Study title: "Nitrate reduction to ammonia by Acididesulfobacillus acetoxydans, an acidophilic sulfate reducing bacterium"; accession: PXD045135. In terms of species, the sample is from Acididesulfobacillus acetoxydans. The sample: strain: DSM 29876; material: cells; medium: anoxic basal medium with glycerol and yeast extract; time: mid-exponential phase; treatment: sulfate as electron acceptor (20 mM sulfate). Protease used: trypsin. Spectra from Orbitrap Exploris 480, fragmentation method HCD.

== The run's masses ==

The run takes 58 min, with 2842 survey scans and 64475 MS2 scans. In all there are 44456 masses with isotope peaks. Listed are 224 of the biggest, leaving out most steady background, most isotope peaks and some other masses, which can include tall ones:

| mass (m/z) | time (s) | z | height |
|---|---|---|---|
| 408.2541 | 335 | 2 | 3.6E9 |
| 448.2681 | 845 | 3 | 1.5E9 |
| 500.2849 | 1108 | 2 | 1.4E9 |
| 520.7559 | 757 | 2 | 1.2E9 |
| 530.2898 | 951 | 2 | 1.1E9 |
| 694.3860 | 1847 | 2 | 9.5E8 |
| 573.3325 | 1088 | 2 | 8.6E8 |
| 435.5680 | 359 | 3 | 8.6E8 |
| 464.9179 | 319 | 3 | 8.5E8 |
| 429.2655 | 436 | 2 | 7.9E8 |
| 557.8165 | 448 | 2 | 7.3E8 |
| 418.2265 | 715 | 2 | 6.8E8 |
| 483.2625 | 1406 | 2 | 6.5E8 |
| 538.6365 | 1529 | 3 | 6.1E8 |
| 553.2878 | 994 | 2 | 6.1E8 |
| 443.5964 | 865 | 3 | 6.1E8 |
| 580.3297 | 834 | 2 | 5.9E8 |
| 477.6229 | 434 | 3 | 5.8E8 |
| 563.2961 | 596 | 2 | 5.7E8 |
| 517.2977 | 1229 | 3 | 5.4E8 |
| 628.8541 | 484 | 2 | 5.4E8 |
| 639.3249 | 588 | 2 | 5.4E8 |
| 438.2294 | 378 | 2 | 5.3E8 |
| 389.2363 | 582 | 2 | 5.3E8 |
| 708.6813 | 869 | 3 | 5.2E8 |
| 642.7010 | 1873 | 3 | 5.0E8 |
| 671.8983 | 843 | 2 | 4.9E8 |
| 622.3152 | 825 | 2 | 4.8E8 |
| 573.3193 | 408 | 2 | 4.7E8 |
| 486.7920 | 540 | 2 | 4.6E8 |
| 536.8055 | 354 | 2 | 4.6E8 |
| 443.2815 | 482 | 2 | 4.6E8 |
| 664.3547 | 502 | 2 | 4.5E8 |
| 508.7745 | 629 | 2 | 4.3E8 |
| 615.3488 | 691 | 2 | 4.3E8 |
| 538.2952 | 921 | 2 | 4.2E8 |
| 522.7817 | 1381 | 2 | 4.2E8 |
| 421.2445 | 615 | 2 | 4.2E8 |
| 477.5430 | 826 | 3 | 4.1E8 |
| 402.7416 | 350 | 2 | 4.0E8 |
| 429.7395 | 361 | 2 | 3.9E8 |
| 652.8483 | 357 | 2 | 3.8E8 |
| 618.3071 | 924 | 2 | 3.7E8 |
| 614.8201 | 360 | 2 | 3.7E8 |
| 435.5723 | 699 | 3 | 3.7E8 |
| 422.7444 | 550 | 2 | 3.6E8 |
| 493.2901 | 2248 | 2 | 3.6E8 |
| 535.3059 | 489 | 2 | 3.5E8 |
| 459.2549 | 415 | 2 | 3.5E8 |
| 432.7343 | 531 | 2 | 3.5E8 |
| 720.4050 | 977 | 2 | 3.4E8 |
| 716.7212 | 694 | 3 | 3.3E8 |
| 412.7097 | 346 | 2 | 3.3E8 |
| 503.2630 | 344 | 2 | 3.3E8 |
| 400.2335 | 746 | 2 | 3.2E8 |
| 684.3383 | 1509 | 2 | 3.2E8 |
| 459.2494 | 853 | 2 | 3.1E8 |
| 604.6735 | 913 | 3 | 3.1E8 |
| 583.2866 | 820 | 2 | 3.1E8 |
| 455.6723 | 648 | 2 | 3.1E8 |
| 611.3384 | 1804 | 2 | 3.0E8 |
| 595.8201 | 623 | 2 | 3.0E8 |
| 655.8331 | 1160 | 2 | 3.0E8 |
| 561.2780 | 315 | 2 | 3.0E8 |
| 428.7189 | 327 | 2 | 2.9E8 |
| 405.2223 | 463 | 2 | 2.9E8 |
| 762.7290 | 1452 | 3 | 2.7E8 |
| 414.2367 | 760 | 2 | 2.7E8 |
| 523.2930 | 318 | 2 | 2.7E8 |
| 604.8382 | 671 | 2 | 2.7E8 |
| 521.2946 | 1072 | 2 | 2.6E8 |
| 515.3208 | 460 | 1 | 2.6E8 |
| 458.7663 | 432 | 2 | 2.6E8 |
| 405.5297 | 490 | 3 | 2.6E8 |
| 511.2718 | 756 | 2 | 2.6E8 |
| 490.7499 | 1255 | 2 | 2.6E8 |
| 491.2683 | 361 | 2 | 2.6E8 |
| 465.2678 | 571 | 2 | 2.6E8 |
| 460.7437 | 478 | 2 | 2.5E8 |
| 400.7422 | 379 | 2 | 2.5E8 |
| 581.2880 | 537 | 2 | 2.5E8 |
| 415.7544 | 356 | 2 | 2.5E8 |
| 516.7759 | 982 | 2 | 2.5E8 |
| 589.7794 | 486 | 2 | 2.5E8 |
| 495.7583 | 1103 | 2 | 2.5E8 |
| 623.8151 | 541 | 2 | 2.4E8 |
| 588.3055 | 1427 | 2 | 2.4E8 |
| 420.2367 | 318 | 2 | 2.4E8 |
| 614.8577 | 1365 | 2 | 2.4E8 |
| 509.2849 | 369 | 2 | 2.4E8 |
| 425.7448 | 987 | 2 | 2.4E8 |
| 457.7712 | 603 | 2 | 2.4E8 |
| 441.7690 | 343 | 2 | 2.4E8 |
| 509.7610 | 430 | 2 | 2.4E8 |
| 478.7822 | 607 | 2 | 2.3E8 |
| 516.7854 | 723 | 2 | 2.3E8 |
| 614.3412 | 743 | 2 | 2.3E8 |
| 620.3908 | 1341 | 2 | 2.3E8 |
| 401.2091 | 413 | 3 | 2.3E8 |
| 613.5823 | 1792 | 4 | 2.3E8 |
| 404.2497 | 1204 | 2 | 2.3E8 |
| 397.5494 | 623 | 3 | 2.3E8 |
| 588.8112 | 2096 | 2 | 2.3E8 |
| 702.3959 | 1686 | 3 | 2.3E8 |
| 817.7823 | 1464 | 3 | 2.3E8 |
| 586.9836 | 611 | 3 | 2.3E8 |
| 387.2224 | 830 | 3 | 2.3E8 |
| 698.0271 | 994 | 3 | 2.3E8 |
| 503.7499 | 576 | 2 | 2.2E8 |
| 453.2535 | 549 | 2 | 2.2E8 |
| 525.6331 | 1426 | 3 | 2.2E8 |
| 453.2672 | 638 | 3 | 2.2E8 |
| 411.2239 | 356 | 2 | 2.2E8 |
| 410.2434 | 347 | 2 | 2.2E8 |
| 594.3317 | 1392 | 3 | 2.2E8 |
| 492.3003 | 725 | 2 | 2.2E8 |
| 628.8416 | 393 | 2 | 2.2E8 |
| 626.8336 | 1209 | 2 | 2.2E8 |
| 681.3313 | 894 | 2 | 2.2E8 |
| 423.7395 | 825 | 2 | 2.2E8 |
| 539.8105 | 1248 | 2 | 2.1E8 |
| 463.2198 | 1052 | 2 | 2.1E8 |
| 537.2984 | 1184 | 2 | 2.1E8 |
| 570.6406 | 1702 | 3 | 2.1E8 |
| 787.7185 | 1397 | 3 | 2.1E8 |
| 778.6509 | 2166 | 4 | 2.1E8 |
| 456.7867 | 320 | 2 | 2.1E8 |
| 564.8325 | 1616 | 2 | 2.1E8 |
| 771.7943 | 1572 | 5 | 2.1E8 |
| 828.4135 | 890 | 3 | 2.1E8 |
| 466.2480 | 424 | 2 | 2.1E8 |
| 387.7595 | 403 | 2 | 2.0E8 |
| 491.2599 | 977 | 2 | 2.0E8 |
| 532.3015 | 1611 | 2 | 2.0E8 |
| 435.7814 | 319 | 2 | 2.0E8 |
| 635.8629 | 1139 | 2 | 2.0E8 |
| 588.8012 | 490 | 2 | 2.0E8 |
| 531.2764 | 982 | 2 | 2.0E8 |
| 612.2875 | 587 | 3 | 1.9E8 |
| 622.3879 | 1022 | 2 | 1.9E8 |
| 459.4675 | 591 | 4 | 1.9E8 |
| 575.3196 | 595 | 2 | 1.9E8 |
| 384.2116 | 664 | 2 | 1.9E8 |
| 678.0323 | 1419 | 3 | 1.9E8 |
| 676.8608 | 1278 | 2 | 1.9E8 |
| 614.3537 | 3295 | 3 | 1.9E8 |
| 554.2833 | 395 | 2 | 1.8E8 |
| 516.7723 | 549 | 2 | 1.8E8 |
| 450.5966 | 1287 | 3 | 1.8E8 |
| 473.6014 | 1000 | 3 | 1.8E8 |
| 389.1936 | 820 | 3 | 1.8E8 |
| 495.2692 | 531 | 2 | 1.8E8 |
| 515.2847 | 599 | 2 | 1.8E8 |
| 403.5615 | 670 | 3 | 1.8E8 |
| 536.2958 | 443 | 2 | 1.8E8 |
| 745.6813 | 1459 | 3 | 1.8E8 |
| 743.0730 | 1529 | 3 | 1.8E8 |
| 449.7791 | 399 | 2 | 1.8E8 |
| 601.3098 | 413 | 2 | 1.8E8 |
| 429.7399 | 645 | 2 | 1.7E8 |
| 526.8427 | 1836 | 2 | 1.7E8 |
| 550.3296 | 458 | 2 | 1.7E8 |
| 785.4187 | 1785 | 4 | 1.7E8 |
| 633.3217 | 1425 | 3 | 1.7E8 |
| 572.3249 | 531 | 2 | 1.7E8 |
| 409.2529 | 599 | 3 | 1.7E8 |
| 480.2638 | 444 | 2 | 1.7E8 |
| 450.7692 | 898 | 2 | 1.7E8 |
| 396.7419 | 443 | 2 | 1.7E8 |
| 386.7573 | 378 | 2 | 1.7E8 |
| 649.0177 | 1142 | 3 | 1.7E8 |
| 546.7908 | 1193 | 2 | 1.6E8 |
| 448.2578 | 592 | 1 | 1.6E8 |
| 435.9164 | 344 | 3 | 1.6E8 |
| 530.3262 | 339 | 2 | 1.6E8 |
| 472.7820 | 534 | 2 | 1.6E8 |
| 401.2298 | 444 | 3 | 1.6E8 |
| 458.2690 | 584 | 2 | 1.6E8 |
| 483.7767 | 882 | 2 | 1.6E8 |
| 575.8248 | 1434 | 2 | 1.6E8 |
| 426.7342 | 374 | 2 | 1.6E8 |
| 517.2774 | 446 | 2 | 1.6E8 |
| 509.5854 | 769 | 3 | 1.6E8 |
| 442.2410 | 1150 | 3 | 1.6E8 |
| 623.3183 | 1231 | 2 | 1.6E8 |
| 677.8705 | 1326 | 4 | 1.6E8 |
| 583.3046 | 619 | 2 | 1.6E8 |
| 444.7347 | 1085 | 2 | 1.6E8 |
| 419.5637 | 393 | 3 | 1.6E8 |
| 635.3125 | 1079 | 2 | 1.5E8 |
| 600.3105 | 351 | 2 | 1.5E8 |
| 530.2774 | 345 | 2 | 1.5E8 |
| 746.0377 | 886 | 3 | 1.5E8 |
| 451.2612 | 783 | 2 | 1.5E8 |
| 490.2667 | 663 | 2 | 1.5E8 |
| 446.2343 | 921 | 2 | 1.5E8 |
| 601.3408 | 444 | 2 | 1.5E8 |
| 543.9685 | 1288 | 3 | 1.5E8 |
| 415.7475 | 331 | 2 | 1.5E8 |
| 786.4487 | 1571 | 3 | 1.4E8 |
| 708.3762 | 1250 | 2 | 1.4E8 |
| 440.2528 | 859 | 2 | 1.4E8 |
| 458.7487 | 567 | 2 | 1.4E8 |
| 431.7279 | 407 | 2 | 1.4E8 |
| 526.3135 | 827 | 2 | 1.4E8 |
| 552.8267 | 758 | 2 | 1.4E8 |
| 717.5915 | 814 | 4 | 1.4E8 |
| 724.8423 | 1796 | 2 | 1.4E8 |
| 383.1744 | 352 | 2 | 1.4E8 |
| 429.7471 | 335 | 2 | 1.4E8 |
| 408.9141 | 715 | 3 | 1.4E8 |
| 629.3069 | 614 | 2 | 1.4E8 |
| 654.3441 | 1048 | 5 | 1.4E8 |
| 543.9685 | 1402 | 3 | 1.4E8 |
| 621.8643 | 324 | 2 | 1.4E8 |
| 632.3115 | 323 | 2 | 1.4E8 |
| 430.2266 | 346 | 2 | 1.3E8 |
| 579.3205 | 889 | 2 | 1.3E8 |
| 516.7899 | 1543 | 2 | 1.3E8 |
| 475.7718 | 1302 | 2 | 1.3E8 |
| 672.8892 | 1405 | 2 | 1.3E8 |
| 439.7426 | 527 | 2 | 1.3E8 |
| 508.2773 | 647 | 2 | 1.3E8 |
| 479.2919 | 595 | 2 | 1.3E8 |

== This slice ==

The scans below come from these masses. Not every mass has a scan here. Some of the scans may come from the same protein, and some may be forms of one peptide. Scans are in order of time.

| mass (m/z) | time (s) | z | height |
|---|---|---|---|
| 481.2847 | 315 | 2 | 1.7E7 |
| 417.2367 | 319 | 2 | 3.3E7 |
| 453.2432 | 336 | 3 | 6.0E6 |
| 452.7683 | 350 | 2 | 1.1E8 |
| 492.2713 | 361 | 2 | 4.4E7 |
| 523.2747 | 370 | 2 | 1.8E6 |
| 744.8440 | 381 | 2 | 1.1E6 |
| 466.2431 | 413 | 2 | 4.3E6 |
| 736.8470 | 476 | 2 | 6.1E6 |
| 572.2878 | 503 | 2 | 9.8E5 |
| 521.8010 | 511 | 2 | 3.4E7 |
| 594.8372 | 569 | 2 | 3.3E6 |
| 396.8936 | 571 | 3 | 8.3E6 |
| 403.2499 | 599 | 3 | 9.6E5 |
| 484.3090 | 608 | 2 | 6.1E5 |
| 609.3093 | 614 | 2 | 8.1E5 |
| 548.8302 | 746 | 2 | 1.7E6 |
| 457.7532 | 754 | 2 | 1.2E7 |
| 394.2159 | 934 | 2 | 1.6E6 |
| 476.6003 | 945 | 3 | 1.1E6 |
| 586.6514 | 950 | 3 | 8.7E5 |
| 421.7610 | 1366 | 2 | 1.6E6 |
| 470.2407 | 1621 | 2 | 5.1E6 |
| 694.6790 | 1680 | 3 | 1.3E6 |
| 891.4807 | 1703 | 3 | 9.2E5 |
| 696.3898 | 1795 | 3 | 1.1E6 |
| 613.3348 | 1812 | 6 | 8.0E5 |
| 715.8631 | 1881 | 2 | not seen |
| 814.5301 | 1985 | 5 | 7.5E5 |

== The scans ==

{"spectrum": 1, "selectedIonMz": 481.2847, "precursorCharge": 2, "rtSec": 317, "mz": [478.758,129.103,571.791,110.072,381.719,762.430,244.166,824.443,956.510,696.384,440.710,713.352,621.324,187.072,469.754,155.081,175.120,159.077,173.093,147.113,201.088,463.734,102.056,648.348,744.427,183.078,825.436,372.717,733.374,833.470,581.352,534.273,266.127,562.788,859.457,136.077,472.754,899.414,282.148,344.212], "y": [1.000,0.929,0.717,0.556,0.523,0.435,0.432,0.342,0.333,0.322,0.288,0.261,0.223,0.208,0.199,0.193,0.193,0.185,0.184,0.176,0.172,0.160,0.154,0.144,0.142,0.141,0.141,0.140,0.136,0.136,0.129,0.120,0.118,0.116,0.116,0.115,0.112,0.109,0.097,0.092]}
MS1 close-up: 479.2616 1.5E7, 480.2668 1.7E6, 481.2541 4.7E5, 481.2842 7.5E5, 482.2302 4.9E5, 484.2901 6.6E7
Leading candidate: KAPQFSKR (prob. 0.90)
From: Small ribosomal subunit protein uS9 (rpsI, A0A8S0W201)
Fragment assignments: y1 175.120, y6-H2O^2+ 372.717, y6^2+ 381.719, y5-NH3 648.348, y6-H2O 744.427, y6 762.430, y7 833.470

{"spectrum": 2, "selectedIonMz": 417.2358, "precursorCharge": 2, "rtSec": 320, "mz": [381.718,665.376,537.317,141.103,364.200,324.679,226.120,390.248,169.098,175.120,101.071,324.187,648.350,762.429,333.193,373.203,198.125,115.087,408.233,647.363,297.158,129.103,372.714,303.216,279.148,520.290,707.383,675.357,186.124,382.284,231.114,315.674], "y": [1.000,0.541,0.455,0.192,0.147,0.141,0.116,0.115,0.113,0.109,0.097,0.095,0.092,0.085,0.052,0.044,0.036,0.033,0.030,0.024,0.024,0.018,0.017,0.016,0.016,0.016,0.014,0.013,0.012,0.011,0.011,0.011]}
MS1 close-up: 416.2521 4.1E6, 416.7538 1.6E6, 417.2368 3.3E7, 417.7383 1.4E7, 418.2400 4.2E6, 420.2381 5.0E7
Compared with scan 1, this peptide measures about 128.10 Da lighter. Shared peaks include that scan's y1, y6 and y6^2+.
Leading candidate: APQFSKR (prob. 0.99)
From: Small ribosomal subunit protein uS9 (rpsI, A0A8S0W201)
Fragment assignments: imm(Q) 101.071, a2 141.103, b2 169.098, y1 175.120, internal PQ-CO 198.125, internal PQ 226.120, b3-H2O 279.148, b3 297.158, y2 303.216, y5-H2O^2+ 324.187, y5-NH3^2+ 324.679, y5^2+ 333.193, y6-H2O^2+ 372.714, y6-NH3^2+ 373.203, y6^2+ 381.718, y3 390.248, parent-H2O^2+ 408.233, y4-NH3 520.290, y4 537.317, y5-H2O 647.363, y5-NH3 648.350, y5 665.376, y6 762.429

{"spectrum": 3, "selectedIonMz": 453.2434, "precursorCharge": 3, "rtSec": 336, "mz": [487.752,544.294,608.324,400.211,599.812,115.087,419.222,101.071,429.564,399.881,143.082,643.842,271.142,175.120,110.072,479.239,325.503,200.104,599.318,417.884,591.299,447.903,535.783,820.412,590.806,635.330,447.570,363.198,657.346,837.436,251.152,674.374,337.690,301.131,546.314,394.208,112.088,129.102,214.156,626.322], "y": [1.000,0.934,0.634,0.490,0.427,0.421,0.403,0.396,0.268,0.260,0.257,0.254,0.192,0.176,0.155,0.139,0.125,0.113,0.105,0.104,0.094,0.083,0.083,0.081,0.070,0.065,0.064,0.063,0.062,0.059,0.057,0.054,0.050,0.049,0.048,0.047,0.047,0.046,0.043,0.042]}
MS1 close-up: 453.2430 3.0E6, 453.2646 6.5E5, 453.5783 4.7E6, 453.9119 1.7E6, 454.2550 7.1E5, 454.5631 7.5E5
Leading candidate: AAQLHYQGTGRR (prob. 0.99)
From: Small ribosomal subunit protein uS9 (rpsI, A0A8S0W201)
Fragment assignments: imm(Q) 101.071, imm(H) 110.072, imm(R-NH3) 112.088, a2 115.087, b2 143.082, y1 175.120, internal AQ 200.104, internal LH 251.152, b3 271.142, internal HY 301.131, y6^2+ 337.690, y9^3+ 363.198, y7^2+ 419.222, y11^3+ 429.564, parent-NH3^3+ 447.570, parent-NH3^3+ isotope 447.903, y8-NH3^2+ 479.239, y8^2+ 487.752, y9-NH3^2+ 535.783, y9^2+ 544.294, y5 546.314, y10-H2O^2+ 599.318, y10-NH3^2+ 599.812, y10^2+ 608.324, y11-NH3^2+ 635.330, y11^2+ 643.842, y6-NH3 657.346, y6 674.374, y7-NH3 820.412, y7 837.436

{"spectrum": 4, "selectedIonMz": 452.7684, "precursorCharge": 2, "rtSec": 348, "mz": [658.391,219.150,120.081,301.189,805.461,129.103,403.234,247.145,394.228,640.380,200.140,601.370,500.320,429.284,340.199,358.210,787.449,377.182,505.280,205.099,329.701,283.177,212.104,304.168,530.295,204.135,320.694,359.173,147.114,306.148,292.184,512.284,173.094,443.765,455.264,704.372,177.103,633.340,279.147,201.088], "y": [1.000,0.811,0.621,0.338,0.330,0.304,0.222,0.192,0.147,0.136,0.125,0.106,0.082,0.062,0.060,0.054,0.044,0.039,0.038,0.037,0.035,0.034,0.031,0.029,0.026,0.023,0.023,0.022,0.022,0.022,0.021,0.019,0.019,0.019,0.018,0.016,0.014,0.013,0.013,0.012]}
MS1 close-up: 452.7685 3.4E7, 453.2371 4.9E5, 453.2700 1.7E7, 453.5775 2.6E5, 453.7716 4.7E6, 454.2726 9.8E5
Leading candidate: VFGTAKPGK (prob. 0.99)
From: Glycoside hydrolase superfamily (DEACI_0510, A0A8S0XAI4)
Fragment assignments: imm(F) 120.081, y1-H2O 129.103, y1 147.114, internal TA 173.094, internal FG-CO 177.103, internal AK 200.140, y2 204.135, internal FG 205.099, a2 219.150, b2 247.145, y3-H2O 283.177, y6-H2O^2+ 292.184, y3 301.189, b3 304.168, internal FGT 306.148, y7-H2O^2+ 320.694, y7^2+ 329.701, internal GTAK 358.210, internal FGTA 377.182, y8-H2O^2+ 394.228, y8^2+ 403.234, y4 429.284, parent-H2O^2+ 443.765, y5 500.320, y6 601.370, y7-H2O 640.380, y7 658.391, y8-H2O 787.449, y8 805.461

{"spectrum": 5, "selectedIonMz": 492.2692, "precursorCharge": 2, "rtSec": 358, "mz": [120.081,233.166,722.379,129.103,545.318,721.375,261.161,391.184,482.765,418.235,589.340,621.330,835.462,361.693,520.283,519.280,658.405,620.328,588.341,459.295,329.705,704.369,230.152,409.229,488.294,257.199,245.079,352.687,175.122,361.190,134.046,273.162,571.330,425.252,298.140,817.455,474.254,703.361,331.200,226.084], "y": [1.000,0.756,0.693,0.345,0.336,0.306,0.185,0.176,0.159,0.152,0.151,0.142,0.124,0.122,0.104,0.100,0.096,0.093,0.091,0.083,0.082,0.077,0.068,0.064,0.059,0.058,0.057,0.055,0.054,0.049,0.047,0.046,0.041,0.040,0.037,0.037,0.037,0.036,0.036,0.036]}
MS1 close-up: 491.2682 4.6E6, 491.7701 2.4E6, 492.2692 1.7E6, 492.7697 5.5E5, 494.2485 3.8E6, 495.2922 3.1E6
Leading candidate: [Gln->pyro-Glu]-QDVLGANKR (prob. 0.90)
From: Glycoside hydrolase superfamily (DEACI_0510, A0A8S0XAI4)
Fragment assignments: y1 175.122, y5^2+ 273.162, a3 298.140, y6^2+ 329.705, y4 488.294, y5 545.318, y6 658.405
Likely co-fragmented peptide: FLTTKKED, charge 2, m/z 491.27; its peaks: y1 134.046, b2 261.161, y3 391.184, y4 519.280, y5 620.328, y6 721.375

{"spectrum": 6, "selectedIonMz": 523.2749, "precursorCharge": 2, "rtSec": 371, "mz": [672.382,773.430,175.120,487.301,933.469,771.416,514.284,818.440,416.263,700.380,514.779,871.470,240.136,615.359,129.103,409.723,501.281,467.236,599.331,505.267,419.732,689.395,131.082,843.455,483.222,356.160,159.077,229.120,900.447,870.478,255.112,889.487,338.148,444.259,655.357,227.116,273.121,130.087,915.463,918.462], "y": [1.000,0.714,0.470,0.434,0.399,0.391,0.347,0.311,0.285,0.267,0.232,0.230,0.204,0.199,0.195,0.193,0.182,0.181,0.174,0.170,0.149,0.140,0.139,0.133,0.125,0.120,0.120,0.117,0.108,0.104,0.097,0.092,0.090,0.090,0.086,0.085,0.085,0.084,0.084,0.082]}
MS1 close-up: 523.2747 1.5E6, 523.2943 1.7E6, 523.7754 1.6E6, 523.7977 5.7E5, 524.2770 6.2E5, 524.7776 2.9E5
Leading candidate: GGGTTGQAGALR (prob. 0.99)
From: Small ribosomal subunit protein uS9 (rpsI, A0A8S0W201)
Fragment assignments: internal GT-CO 131.082, internal GT 159.077, y1 175.120, b4-H2O 255.112, b4 273.121, b5-H2O 356.160, y4 416.263, y5 487.301, y6 615.359, y7-NH3 655.357, y7 672.382, y8 773.430

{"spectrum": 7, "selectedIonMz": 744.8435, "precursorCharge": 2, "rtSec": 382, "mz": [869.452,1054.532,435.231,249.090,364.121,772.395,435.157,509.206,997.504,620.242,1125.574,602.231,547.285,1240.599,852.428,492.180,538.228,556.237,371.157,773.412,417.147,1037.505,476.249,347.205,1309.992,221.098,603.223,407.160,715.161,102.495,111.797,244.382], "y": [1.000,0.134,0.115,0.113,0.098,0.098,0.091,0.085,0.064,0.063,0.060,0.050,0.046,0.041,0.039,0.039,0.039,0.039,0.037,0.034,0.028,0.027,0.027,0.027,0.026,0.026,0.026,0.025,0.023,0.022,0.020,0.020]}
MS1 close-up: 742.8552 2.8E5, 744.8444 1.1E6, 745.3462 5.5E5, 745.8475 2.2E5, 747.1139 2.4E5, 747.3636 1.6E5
Leading candidate: M[Oxidation]TDAGQPPQAEATR (prob. 0.99)
From: Glycoside hydrolase superfamily (DEACI_0510, A0A8S0XAI4)
Fragment assignments: a2 221.098, b2 249.090, y3 347.205, b3 364.121, b4-CH4SO 371.157, a4 407.160, b4-H2O 417.147, b4 435.157, y8^2+ 435.231, y4 476.249, b5 492.180, y5 547.285, b6-CH4SO 556.237, b6-H2O 602.231, b6-NH3 603.223, b6 620.242, y7 772.395, y8-NH3 852.428, y8 869.452, y9 997.504, y10-NH3 1037.505, y10 1054.532, y11 1125.574, y12 1240.599

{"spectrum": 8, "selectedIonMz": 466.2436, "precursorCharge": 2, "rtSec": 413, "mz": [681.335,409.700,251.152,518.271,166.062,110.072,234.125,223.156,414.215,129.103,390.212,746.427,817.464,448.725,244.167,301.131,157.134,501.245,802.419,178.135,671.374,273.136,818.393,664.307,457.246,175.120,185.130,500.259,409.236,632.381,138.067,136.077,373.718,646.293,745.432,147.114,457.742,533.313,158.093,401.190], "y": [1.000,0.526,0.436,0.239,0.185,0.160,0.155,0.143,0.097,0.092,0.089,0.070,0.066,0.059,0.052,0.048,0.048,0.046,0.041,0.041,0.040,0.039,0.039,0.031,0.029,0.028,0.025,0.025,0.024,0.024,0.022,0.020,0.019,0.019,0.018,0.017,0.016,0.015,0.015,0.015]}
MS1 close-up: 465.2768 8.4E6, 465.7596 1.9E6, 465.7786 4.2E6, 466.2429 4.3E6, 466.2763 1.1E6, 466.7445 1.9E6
Leading candidate: LHYQGTGR (prob. 0.99)
From: Small ribosomal subunit protein uS9 (rpsI, A0A8S0W201)
Fragment assignments: imm(H) 110.072, imm(Y) 136.077, y1-NH3 158.093, y1 175.120, a2 223.156, b2 251.152, internal HY-CO 273.136, internal HY 301.131, y4 390.212, y7-NH3^2+ 401.190, y7^2+ 409.700, b3 414.215, y5-H2O 500.259, y5-NH3 501.245, y5 518.271, y6-NH3 664.307, y6 681.335, y7 818.393

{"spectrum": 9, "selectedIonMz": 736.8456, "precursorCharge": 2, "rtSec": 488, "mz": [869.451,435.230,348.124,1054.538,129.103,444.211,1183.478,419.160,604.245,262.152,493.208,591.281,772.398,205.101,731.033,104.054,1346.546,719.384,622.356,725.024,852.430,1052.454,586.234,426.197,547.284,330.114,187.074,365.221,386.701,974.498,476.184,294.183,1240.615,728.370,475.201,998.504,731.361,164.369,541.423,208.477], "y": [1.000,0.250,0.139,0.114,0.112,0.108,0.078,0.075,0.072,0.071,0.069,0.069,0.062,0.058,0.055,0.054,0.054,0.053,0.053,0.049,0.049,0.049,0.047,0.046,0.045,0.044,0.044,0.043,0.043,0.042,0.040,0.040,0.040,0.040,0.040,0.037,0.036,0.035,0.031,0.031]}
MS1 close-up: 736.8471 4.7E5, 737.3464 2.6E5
Relative to scan 7, the neutral mass is about 16.00 Da lighter. Recurring here: scan 7's y5, y7, y8, y8^2+, y10 and y12. Moved by the same mass: that scan's b3 to 348.124, b4 to 419.160, b5 to 476.184, b6 to 604.245.
Leading candidate: MTDAGQPPQAEATR (prob. 0.99)
From: Glycoside hydrolase superfamily (DEACI_0510, A0A8S0XAI4)
Fragment assignments: imm(M) 104.054, internal DA 187.074, a2 205.101, b3-H2O 330.114, b3 348.124, y7^2+ 386.701, b4 419.160, internal PQAE 426.197, y8^2+ 435.230, b5 476.184, y5 547.284, b6-H2O 586.234, b6 604.245, y7 772.398, y8-NH3 852.430, y8 869.451, y10 1054.538, y12 1240.615

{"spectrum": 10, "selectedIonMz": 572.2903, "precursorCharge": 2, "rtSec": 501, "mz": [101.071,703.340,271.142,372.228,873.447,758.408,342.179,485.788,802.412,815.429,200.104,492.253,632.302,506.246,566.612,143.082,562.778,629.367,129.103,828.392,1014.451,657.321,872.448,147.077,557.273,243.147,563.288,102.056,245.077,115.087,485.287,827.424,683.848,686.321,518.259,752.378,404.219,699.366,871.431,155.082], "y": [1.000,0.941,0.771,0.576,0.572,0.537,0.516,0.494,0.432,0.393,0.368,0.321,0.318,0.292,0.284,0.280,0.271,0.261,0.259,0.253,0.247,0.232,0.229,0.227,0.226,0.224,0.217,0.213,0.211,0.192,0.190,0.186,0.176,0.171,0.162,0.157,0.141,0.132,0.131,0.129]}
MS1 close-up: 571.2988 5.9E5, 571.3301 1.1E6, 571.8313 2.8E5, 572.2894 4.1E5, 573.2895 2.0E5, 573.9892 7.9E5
Leading candidate: EAQGESGLPGAK (prob. 0.90)
From: 3-hydroxy-3-methylglutaryl CoA synthase (DEACI_1865, A0A8S0WFN5)
Fragment assignments: imm(Q) 101.071, a1 102.056, y1-H2O 129.103, y4 372.228, parent-H2O^2+ 563.288, y7 629.367, y8 758.408, y9 815.429

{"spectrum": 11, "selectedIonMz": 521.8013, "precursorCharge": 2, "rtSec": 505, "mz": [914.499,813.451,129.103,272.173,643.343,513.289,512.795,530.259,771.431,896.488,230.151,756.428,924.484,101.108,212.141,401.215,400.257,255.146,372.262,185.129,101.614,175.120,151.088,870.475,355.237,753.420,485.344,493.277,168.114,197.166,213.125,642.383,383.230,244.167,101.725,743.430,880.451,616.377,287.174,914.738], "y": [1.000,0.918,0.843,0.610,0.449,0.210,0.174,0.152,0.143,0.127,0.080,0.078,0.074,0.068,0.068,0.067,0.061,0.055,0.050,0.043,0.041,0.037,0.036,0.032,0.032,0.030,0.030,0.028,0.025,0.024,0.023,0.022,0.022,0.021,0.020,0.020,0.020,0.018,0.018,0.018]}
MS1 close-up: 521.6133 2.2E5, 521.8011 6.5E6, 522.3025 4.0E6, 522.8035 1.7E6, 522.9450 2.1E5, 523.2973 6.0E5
Leading candidate: KTGIIEEPR (prob. 0.99)
From: 4Fe-4S ferredoxin, iron-sulphur binding, conserved site (DEACI_4128, A0A8S0Y4V7)
Fragment assignments: a1 101.108, y1 175.120, b2-H2O 212.141, b2-NH3 213.125, b2 230.151, y2-NH3 255.146, y2 272.173, b3 287.174, a4 372.262, b4-NH3 383.230, b4 400.257, y3 401.215, parent-H2O^2+ 512.795, parent-NH3^2+ 513.289, y4 530.259, b6 642.383, y5 643.343, a7 743.430, b7-H2O 753.420, y6 756.428, b7 771.431, y7 813.451, y8-H2O 896.488, y8 914.499

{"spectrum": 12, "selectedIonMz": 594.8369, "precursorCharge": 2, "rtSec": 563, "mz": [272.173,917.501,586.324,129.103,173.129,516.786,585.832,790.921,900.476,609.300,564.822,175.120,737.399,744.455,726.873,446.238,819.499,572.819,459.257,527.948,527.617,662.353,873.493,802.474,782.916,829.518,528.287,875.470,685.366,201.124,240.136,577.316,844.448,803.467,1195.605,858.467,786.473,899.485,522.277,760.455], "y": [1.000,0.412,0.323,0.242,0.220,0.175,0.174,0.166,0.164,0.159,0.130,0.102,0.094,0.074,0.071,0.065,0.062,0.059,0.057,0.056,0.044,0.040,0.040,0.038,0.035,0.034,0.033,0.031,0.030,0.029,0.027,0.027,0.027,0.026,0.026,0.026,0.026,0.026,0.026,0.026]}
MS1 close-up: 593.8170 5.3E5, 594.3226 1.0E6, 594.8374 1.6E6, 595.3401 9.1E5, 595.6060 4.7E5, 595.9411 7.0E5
Leading candidate: RAGFLTRDPR (prob. 0.90)
From: Small ribosomal subunit protein uS9 (rpsI, A0A8S0W201)
Fragment assignments: y1 175.120, y2 272.173, b8^2+ 459.257, y9^2+ 516.786, parent-H2O^2+ 585.832, parent-NH3^2+ 586.324, b7 802.474, b8-H2O 899.485, b8-NH3 900.476, b8 917.501
Likely co-fragmented peptide: TVKEKEETVKYAAER, charge 3, m/z 594.32; its peaks: b2 201.124, y4 446.238, y5 609.300, y6 737.399, b7 844.448, y10 1195.605

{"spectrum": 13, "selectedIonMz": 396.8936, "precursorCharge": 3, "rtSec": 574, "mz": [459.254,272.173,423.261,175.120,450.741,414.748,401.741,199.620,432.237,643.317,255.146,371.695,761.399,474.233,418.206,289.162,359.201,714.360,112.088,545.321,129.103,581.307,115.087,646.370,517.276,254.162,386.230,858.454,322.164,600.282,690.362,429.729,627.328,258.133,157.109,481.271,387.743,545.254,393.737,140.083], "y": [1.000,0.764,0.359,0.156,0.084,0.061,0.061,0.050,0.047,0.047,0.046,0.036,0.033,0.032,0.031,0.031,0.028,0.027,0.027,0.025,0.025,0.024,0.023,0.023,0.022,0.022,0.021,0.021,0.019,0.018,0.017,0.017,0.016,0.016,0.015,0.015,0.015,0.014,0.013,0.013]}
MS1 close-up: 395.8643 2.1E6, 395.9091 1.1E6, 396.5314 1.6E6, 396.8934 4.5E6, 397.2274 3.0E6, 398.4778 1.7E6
Same neutral mass as scan 12, at another charge and at about the same time. The peaks in common include that scan's b8^2+, y1 and y2.
Leading candidate: RAGFLTRDPR (prob. 0.99)
From: Small ribosomal subunit protein uS9 (rpsI, A0A8S0W201)
Fragment assignments: imm(R-NH3) 112.088, y1-H2O 157.109, y1 175.120, y2-H2O 254.162, y2-NH3 255.146, y2 272.173, b7^2+ 401.741, b4 432.237, b8-NH3^2+ 450.741, b8^2+ 459.254, y8^2+ 481.271, b5 545.321, y5-NH3 627.328, b6 646.370

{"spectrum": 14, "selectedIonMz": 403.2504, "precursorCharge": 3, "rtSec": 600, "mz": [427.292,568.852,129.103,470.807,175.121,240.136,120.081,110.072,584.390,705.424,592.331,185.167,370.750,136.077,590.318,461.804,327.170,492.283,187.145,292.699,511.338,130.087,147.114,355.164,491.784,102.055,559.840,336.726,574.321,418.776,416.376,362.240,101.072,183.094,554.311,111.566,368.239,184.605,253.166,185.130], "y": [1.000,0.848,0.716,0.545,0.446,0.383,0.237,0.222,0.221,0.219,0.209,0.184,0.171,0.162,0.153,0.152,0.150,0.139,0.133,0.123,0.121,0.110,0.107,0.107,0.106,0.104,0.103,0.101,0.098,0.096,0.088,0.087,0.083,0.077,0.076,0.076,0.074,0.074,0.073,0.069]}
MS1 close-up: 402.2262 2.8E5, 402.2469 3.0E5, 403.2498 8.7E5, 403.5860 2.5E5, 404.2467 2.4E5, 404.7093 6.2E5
Leading candidate: ADVS[Dehydrated]LRPALKR (prob. 0.80)
From: Small ribosomal subunit protein uS9 (rpsI, A0A8S0W201), if the peptide is right
Fragment assignments: y1 175.121, internal AL 185.130, y5^2+ 292.699, a4 327.170, b4 355.164, y6-NH3^2+ 362.240, y6^2+ 370.750, y7-NH3^2+ 418.776, y7^2+ 427.292, y8^2+ 461.804, y9^2+ 511.338, y10-H2O^2+ 559.840, y10^2+ 568.852, y5 584.390

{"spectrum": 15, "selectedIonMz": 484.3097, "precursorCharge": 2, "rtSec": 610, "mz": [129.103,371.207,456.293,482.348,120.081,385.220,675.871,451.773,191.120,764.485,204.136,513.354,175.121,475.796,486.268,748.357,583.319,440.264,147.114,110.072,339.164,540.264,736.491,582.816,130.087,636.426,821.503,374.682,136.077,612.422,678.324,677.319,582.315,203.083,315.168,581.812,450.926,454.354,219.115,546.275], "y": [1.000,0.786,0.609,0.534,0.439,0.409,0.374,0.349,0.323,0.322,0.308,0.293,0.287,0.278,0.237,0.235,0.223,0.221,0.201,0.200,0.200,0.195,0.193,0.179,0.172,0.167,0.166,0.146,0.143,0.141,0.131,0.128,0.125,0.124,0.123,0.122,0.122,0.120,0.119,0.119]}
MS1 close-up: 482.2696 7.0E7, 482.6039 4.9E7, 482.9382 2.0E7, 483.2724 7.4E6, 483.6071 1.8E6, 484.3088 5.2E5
Leading candidate: VRLLPGQGK (prob. 0.99)
From: Small ribosomal subunit protein uS9 (rpsI, A0A8S0W201)
Fragment assignments: y1-H2O 129.103, y1-NH3 130.087, y1 147.114, y2 204.136, y3-NH3 315.168, y4-H2O 371.207, a4 454.354, parent-NH3^2+ 475.796, b4 482.348, y5 486.268, b6 636.426, a7 736.491, b7 764.485, b8 821.503

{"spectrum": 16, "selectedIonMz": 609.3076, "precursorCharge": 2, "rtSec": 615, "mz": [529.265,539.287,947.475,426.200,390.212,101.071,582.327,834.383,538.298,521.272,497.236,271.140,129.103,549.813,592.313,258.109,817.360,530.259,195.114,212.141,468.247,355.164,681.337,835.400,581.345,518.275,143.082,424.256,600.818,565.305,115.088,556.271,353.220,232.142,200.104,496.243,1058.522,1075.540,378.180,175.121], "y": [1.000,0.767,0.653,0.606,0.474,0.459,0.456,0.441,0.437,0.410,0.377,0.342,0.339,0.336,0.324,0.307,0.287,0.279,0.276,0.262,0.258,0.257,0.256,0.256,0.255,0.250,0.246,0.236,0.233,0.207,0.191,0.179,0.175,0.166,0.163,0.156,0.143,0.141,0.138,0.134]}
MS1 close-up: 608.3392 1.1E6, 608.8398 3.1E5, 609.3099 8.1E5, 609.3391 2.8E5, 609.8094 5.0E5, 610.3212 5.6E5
Relative to scan 3, this peptide measures about 140.11 Da lighter. Shared peaks include that scan's b2, b3 and y1.
Leading candidate: AAQLH[Oxidation]YQGTGR (prob. 0.90)
From: Small ribosomal subunit protein uS9 (rpsI, A0A8S0W201)
Fragment assignments: imm(Q) 101.071, a2 115.088, b2 143.082, y1 175.121, y2 232.142, b3 271.140, y4 390.212, y5 518.275, y9-H2O^2+ 529.265, y6 681.337, y7-NH3 817.360, y7 834.383, y8 947.475, y9-NH3 1058.522, y9 1075.540

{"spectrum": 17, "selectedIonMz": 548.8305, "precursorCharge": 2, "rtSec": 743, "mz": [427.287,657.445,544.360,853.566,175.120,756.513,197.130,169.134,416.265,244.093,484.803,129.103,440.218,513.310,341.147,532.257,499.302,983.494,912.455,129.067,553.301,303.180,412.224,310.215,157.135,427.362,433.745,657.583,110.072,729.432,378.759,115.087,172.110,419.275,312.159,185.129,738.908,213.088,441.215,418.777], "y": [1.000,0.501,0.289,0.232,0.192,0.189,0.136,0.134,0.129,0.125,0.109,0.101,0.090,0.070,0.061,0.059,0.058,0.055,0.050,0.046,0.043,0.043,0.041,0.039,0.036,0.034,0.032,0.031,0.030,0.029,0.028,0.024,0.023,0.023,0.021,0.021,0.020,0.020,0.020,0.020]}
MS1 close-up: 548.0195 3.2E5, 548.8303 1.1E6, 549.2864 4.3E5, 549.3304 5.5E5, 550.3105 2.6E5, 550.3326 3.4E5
Leading candidate: AGDPVLKIQR (prob. 0.99)
From: Glucose-specific phosphotransferase enzyme IIA component (DEACI_2007, A0A8S0WZY5)
Fragment assignments: b2 129.067, internal PV-CO 169.134, y1 175.120, internal PV 197.130, internal DP 213.088, b3 244.093, y2 303.180, internal PVL 310.215, internal DPV 312.159, b4 341.147, y6^2+ 378.759, a5 412.224, y3 416.265, y7-NH3^2+ 418.777, y7^2+ 427.287, b5 440.218, y8^2+ 484.803, y9^2+ 513.310, y4 544.360, b6 553.301, y5 657.445, y6 756.513, y7 853.566

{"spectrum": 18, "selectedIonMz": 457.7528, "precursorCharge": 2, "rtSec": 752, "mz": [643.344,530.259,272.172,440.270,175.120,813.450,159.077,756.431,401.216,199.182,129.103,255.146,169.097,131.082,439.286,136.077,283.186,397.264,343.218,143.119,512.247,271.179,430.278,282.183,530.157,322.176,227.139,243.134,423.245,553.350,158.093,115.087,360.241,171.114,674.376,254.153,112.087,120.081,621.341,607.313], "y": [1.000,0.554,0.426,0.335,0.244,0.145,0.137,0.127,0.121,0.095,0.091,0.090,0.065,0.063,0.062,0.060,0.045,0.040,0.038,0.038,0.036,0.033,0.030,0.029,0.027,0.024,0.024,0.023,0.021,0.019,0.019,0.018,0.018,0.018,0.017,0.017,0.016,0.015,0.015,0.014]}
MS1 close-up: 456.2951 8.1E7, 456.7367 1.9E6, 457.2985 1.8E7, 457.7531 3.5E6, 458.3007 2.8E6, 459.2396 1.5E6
Compared with scan 11, this peptide measures about 128.10 Da lighter. The peaks in common include scan 11's y1, y2, y3, y4, y5, y6 and y7. Moved by the same mass: scan 11's b3 to 159.077 (b2 here).
Leading candidate: TGIIEEPR (prob. 0.99)
From: 4Fe-4S ferredoxin, iron-sulphur binding, conserved site (DEACI_4128, A0A8S0Y4V7)
Fragment assignments: imm(R-NH3) 112.087, a2 131.082, internal GI-CO 143.119, y1-NH3 158.093, b2 159.077, internal GI 171.114, y1 175.120, internal IE 243.134, b3-H2O 254.153, y2-NH3 255.146, y2 272.172, y5^2+ 322.176, y3 401.216, y4-H2O 512.247, y4 530.259, y5 643.344, y6 756.431, y7 813.450

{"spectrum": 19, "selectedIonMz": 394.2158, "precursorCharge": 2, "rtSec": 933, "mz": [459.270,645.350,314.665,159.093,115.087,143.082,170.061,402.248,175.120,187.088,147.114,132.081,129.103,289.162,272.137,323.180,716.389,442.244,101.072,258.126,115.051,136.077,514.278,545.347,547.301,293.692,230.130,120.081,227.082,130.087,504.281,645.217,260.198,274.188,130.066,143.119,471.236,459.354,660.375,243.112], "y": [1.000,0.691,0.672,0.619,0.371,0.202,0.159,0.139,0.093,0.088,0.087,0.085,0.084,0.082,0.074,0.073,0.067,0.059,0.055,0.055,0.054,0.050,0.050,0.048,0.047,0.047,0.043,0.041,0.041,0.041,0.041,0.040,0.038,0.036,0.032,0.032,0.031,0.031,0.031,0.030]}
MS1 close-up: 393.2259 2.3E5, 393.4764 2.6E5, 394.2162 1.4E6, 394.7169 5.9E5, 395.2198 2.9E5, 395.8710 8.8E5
Leading candidate: AAWGINR (prob. 0.99)
From: Uncharacterized protein (DEACI_0070, A0A8S0W1K7)
Fragment assignments: a2 115.087, b2 143.082, imm(W) 159.093, y1 175.120, internal AW-CO 230.130, internal AW 258.126, y2-NH3 272.137, y2 289.162, y5-NH3^2+ 314.665, y5^2+ 323.180, y3 402.248, y4-NH3 442.244, y4 459.270, internal WGIN 471.236, y5 645.350, y6 716.389

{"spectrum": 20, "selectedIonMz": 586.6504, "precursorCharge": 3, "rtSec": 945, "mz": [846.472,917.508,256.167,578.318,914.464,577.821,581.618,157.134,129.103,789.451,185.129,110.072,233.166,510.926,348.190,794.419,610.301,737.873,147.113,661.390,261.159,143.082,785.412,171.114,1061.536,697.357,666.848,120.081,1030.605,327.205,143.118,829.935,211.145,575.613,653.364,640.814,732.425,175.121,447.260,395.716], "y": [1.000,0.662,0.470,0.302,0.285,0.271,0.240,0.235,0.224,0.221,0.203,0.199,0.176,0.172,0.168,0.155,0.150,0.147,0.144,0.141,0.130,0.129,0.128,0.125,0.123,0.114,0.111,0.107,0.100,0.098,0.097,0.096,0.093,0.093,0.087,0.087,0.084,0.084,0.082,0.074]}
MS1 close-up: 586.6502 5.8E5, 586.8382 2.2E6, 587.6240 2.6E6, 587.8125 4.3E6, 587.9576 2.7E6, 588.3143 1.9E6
Leading candidate: VLGADAVNIGVSQSSVNK (prob. 0.35) or VALGADHGGYELKEAVK via the M+1 peak (prob. 0.20)
Different peptides fit this precursor.
From: Aspartate carbamoyltransferase (pyrB, A0A8S0W9S8), if the peptide is right
Fragment assignments, assuming the first: y1-H2O 129.103, y1 147.113, y2 261.159, y4 447.260, y17^2+ 829.935
Likely co-fragmented peptide: AALAGGATLVSGGK, charge 2, m/z 586.84; its peaks: b2 143.082, b3 256.167, b4 327.205, y4 348.190, y7 661.390, y8 732.425, y9 789.451, y10 846.472, y11 917.508

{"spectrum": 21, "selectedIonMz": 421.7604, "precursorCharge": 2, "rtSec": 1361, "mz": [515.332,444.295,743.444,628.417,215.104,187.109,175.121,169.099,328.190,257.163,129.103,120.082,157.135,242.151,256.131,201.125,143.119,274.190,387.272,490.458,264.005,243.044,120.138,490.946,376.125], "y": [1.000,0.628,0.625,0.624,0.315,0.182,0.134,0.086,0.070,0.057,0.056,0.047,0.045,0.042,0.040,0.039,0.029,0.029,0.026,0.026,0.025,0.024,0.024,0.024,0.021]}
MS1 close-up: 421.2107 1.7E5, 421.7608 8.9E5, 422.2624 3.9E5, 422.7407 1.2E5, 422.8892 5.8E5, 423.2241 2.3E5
Leading candidate: VDIAGIVR (prob. 0.99)
From: 4Fe-4S ferredoxin, iron-sulphur binding, conserved site (DEACI_4128, A0A8S0Y4V7)
Fragment assignments: y1 175.121, a2 187.109, b2 215.104, internal IAG 242.151, y2-NH3 257.163, y2 274.190, b3 328.190, y3 387.272, y4 444.295, y5 515.332, y6 628.417, y7 743.444

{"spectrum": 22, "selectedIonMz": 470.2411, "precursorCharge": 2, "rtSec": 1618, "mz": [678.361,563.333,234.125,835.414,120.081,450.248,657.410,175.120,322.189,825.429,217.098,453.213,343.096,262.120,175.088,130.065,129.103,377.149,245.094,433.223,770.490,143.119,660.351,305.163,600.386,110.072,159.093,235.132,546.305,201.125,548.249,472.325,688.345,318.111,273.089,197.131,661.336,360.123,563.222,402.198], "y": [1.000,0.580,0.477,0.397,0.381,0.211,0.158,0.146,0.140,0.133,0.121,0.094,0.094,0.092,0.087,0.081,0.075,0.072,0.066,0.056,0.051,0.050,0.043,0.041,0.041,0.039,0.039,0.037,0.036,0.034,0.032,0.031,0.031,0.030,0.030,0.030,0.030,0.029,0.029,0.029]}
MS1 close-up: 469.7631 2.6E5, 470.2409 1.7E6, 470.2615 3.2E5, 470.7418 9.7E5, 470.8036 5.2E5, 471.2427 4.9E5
Leading candidate: NFDLQFR (prob. 0.99)
From: 4Fe-4S ferredoxin, iron-sulphur binding, conserved site (DEACI_4128, A0A8S0Y4V7)
Fragment assignments: imm(F) 120.081, y1 175.120, a2 234.125, b2-NH3 245.094, b2 262.120, y2-NH3 305.163, y2 322.189, b3-NH3 360.123, b3 377.149, y3-NH3 433.223, y3 450.248, y4-NH3 546.305, y4 563.333, y5-H2O 660.351, y5-NH3 661.336, y5 678.361, y6 825.429
Likely co-fragmented peptide: GLIGQIIAR, charge 2, m/z 470.80; its peaks: y4 472.325, y5 600.386, y6 657.410, y7 770.490

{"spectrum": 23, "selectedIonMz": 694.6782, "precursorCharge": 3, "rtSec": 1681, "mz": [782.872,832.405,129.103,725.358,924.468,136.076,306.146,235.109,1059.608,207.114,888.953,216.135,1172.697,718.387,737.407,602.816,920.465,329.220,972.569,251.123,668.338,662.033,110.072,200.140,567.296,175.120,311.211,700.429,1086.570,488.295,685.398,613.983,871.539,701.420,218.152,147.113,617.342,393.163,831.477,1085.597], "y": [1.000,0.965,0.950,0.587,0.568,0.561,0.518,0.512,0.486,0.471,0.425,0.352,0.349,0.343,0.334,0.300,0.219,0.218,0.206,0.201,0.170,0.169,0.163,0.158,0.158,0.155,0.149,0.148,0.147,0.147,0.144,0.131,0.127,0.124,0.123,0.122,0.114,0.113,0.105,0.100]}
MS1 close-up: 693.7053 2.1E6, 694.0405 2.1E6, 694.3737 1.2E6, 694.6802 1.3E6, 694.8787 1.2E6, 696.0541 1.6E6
Leading candidate: AYALVDNMAGGGFDANLARR (prob. 0.99)
From: Glycoside hydrolase superfamily (DEACI_0510, A0A8S0XAI4)
Fragment assignments: imm(Y) 136.076, y1 175.120, a2 207.114, b2 235.109, b3 306.146, y11^2+ 567.296, y12^2+ 602.816, y13^2+ 668.338, y6 700.429, y14^2+ 725.358, y15^2+ 782.872, y16^2+ 832.405, y17^2+ 888.953, y18^2+ 924.468
Likely co-fragmented peptide: SKLSTAVQELIAK, charge 2, m/z 694.41; its peaks: y1 147.113, b2 216.135, y2 218.152, b3 329.220, y6 701.420, y10 1059.608, y11 1172.697

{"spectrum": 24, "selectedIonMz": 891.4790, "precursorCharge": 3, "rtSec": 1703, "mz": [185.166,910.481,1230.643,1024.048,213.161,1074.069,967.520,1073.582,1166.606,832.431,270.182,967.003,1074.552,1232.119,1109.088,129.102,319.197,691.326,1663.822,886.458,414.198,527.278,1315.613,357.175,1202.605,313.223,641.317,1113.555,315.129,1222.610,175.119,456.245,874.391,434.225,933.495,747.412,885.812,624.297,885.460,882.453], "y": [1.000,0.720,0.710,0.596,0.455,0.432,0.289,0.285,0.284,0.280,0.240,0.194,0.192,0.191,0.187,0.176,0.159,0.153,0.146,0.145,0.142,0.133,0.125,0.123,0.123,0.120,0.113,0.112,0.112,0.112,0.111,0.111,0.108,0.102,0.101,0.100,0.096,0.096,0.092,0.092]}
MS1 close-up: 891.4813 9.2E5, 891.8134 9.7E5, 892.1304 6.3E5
Leading candidate: VLGADAVNIGVSQSSVNKGESLLDTAK (prob. 0.99)
From: Aspartate carbamoyltransferase (pyrB, A0A8S0W9S8)
Fragment assignments: y1-H2O 129.102, a2 185.166, b2 213.161, b3 270.182, internal GADA 315.129, y3 319.197, internal LGAD 357.175, y4 434.225, b5 456.245, b6 527.278, y7 747.412, y16^2+ 832.431, parent-H2O^3+ 885.460, parent-NH3^3+ 885.812, y18^2+ 910.481, y9 933.495, y19^2+ 967.003, y20^2+ 1024.048, y21^2+ 1073.582, y22^2+ 1109.088, y23^2+ 1166.606, y25^2+ 1230.643, y16 1663.822

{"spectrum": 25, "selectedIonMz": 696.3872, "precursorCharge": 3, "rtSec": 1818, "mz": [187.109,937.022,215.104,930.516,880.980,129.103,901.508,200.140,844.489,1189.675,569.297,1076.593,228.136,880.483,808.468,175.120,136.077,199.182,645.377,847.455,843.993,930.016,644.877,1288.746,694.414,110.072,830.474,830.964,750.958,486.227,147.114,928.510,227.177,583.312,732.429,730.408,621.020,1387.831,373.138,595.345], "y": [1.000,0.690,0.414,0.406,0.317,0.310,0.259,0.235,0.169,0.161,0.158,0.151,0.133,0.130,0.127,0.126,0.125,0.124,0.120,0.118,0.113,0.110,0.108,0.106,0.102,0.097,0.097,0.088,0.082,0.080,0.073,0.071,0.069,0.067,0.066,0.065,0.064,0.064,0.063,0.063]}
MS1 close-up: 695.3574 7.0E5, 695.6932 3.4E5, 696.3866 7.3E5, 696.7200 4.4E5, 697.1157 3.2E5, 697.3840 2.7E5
Leading candidate: DVADADIVVLTKDMAIKNR (prob. 0.90)
From: Fructose-like phosphotransferase enzyme IIB component 2 (DEACI_0755, A0A8S0Y1Y5)
Fragment assignments: y1 175.120, a2 187.109, b2 215.104, internal ADAD 373.138, y10^2+ 595.345, y11^2+ 644.877, y11^2+ isotope 645.377, y12^2+ 694.414, y6 732.429, y13^2+ 750.958, y14^2+ 808.468, y15^2+ 843.993, y15^2+ isotope 844.489, y7 847.455, y16^2+ 901.508, y17-NH3^2+ 928.510, y17^2+ 937.022, y9 1076.593, y10 1189.675, y11 1288.746, y12 1387.831

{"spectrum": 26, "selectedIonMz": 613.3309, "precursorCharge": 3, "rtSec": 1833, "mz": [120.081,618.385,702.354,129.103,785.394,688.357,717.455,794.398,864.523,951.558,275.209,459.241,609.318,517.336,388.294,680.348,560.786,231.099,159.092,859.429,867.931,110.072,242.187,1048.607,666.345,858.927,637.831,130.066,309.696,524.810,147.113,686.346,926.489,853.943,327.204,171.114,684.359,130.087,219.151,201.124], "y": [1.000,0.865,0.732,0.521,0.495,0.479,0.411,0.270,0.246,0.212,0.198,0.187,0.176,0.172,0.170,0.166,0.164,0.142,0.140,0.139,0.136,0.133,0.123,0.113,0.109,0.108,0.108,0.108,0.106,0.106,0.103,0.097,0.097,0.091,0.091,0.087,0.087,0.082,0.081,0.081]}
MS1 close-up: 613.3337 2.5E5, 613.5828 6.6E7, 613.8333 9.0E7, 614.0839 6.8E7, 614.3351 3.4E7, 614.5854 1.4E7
Leading candidate: no reliable match
Some peaks fit a peptide that may have been co-isolated: TPKLDELEHGPWPSFVTEIKK, charge 4, m/z 613.58; its peaks: y1 147.113, y2 275.209, b3 327.204, y3 388.294, y4 517.336, y5 618.385, b6 684.359, y6 717.455, y7 864.523, b8 926.489, y9 1048.607

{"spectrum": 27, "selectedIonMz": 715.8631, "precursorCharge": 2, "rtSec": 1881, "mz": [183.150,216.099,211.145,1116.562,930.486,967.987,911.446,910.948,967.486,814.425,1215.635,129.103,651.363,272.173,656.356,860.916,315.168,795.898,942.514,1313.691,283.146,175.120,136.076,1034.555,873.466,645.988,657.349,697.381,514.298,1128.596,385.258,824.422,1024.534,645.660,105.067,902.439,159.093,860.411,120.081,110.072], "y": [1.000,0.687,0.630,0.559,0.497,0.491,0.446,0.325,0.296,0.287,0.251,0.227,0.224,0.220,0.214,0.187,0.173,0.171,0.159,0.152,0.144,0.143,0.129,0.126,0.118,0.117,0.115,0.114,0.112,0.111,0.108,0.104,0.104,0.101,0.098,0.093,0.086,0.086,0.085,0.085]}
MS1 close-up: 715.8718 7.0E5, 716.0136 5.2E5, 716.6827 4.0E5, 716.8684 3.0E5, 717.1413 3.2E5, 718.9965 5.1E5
Leading candidate: SQVWGGEVWLNR (prob. 0.90)
From: 4Fe-4S ferredoxin, iron-sulphur binding, conserved site (DEACI_4128, A0A8S0Y4V7)
Fragment assignments: imm(W) 159.093, y1 175.120, b2 216.099, b3 315.168, y7 873.466, y8 930.486, y9 1116.562, y10 1215.635

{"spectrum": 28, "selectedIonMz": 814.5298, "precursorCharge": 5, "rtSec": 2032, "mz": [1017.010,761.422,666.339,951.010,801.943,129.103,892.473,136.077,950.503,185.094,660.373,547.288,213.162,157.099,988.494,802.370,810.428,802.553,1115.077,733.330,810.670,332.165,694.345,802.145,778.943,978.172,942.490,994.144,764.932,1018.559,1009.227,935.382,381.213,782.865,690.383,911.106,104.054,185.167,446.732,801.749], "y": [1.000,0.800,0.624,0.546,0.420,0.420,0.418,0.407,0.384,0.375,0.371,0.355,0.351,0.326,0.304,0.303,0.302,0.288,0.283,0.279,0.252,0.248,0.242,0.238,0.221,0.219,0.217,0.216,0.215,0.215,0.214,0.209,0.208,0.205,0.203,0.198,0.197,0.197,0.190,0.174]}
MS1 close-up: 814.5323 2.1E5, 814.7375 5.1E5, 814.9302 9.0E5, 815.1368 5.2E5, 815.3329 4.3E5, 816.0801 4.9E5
Leading candidate: unknown

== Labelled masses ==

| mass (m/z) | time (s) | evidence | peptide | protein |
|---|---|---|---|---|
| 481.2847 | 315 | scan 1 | KAPQFSKR | rpsI |
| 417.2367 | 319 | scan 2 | APQFSKR | rpsI |
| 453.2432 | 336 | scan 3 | AAQLHYQGTGRR | rpsI |
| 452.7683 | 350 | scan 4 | VFGTAKPGK | Glycoside hydrolase superfamily (A0A8S0XAI4) |
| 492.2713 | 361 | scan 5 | [Gln->pyro-Glu]-QDVLGANKR | Glycoside hydrolase superfamily (A0A8S0XAI4) |
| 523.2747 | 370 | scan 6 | GGGTTGQAGALR | rpsI |
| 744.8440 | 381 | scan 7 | M[Oxidation]TDAGQPPQAEATR | Glycoside hydrolase superfamily (A0A8S0XAI4) |
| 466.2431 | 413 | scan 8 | LHYQGTGR | rpsI |
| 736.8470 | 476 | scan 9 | MTDAGQPPQAEATR | Glycoside hydrolase superfamily (A0A8S0XAI4) |
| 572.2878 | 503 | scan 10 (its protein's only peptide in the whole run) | EAQGESGLPGAK | 3-hydroxy-3-methylglutaryl CoA synthase (A0A8S0WFN5) (rests on one peptide) |
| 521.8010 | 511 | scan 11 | KTGIIEEPR | 4Fe-4S ferredoxin, iron-sulphur binding, conserved site (A0A8S0Y4V7) |
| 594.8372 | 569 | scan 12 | RAGFLTRDPR | rpsI |
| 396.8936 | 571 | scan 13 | RAGFLTRDPR | rpsI |
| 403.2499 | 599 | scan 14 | ADVS[Dehydrated]LRPALKR (uncertain) | rpsI, if the peptide is right |
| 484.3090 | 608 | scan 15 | VRLLPGQGK | rpsI |
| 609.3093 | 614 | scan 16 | AAQLH[Oxidation]YQGTGR | rpsI |
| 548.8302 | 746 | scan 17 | AGDPVLKIQR | Glucose-specific phosphotransferase enzyme IIA component (A0A8S0WZY5) |
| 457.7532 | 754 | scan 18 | TGIIEEPR | 4Fe-4S ferredoxin, iron-sulphur binding, conserved site (A0A8S0Y4V7) |
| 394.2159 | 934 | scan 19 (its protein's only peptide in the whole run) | AAWGINR | Uncharacterized protein (A0A8S0W1K7) (rests on one peptide) |
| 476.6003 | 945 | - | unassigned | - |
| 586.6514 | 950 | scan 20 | VLGADAVNIGVSQSSVNK (only a guess) | pyrB, if the peptide is right |
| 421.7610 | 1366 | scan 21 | VDIAGIVR | 4Fe-4S ferredoxin, iron-sulphur binding, conserved site (A0A8S0Y4V7) |
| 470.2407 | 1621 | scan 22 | NFDLQFR | 4Fe-4S ferredoxin, iron-sulphur binding, conserved site (A0A8S0Y4V7) |
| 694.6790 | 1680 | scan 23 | AYALVDNMAGGGFDANLARR | Glycoside hydrolase superfamily (A0A8S0XAI4) |
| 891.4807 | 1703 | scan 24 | VLGADAVNIGVSQSSVNKGESLLDTAK | pyrB |
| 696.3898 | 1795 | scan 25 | DVADADIVVLTKDMAIKNR | Fructose-like phosphotransferase enzyme IIB component 2 (A0A8S0Y1Y5) |
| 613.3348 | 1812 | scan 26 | unassigned | - |
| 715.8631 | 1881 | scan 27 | SQVWGGEVWLNR | 4Fe-4S ferredoxin, iron-sulphur binding, conserved site (A0A8S0Y4V7) |
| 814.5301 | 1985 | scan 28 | unassigned | - |

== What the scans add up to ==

- Scans 1, 2, 3, 6, 8, 12, 13, 15 and 16: 8 peptides of Small ribosomal subunit protein uS9 (rpsI, A0A8S0W201). These scans cover residues 2-13, 20-28, 70-81, 101-110 and 124-131 of its 131 residues. Scan 14 may belong here too.
- Scans 4, 5, 7, 9 and 23: 4 peptides of Glycoside hydrolase superfamily (DEACI_0510, A0A8S0XAI4). These scans cover residues 36-58, 122-141 and 374-382 of its 382 residues.
- Scans 11, 18, 21, 22 and 27: 5 peptides of 4Fe-4S ferredoxin, iron-sulphur binding, conserved site (DEACI_4128, A0A8S0Y4V7). These scans cover residues 8-14, 92-99, 247-258 and 300-308 of its 414 residues.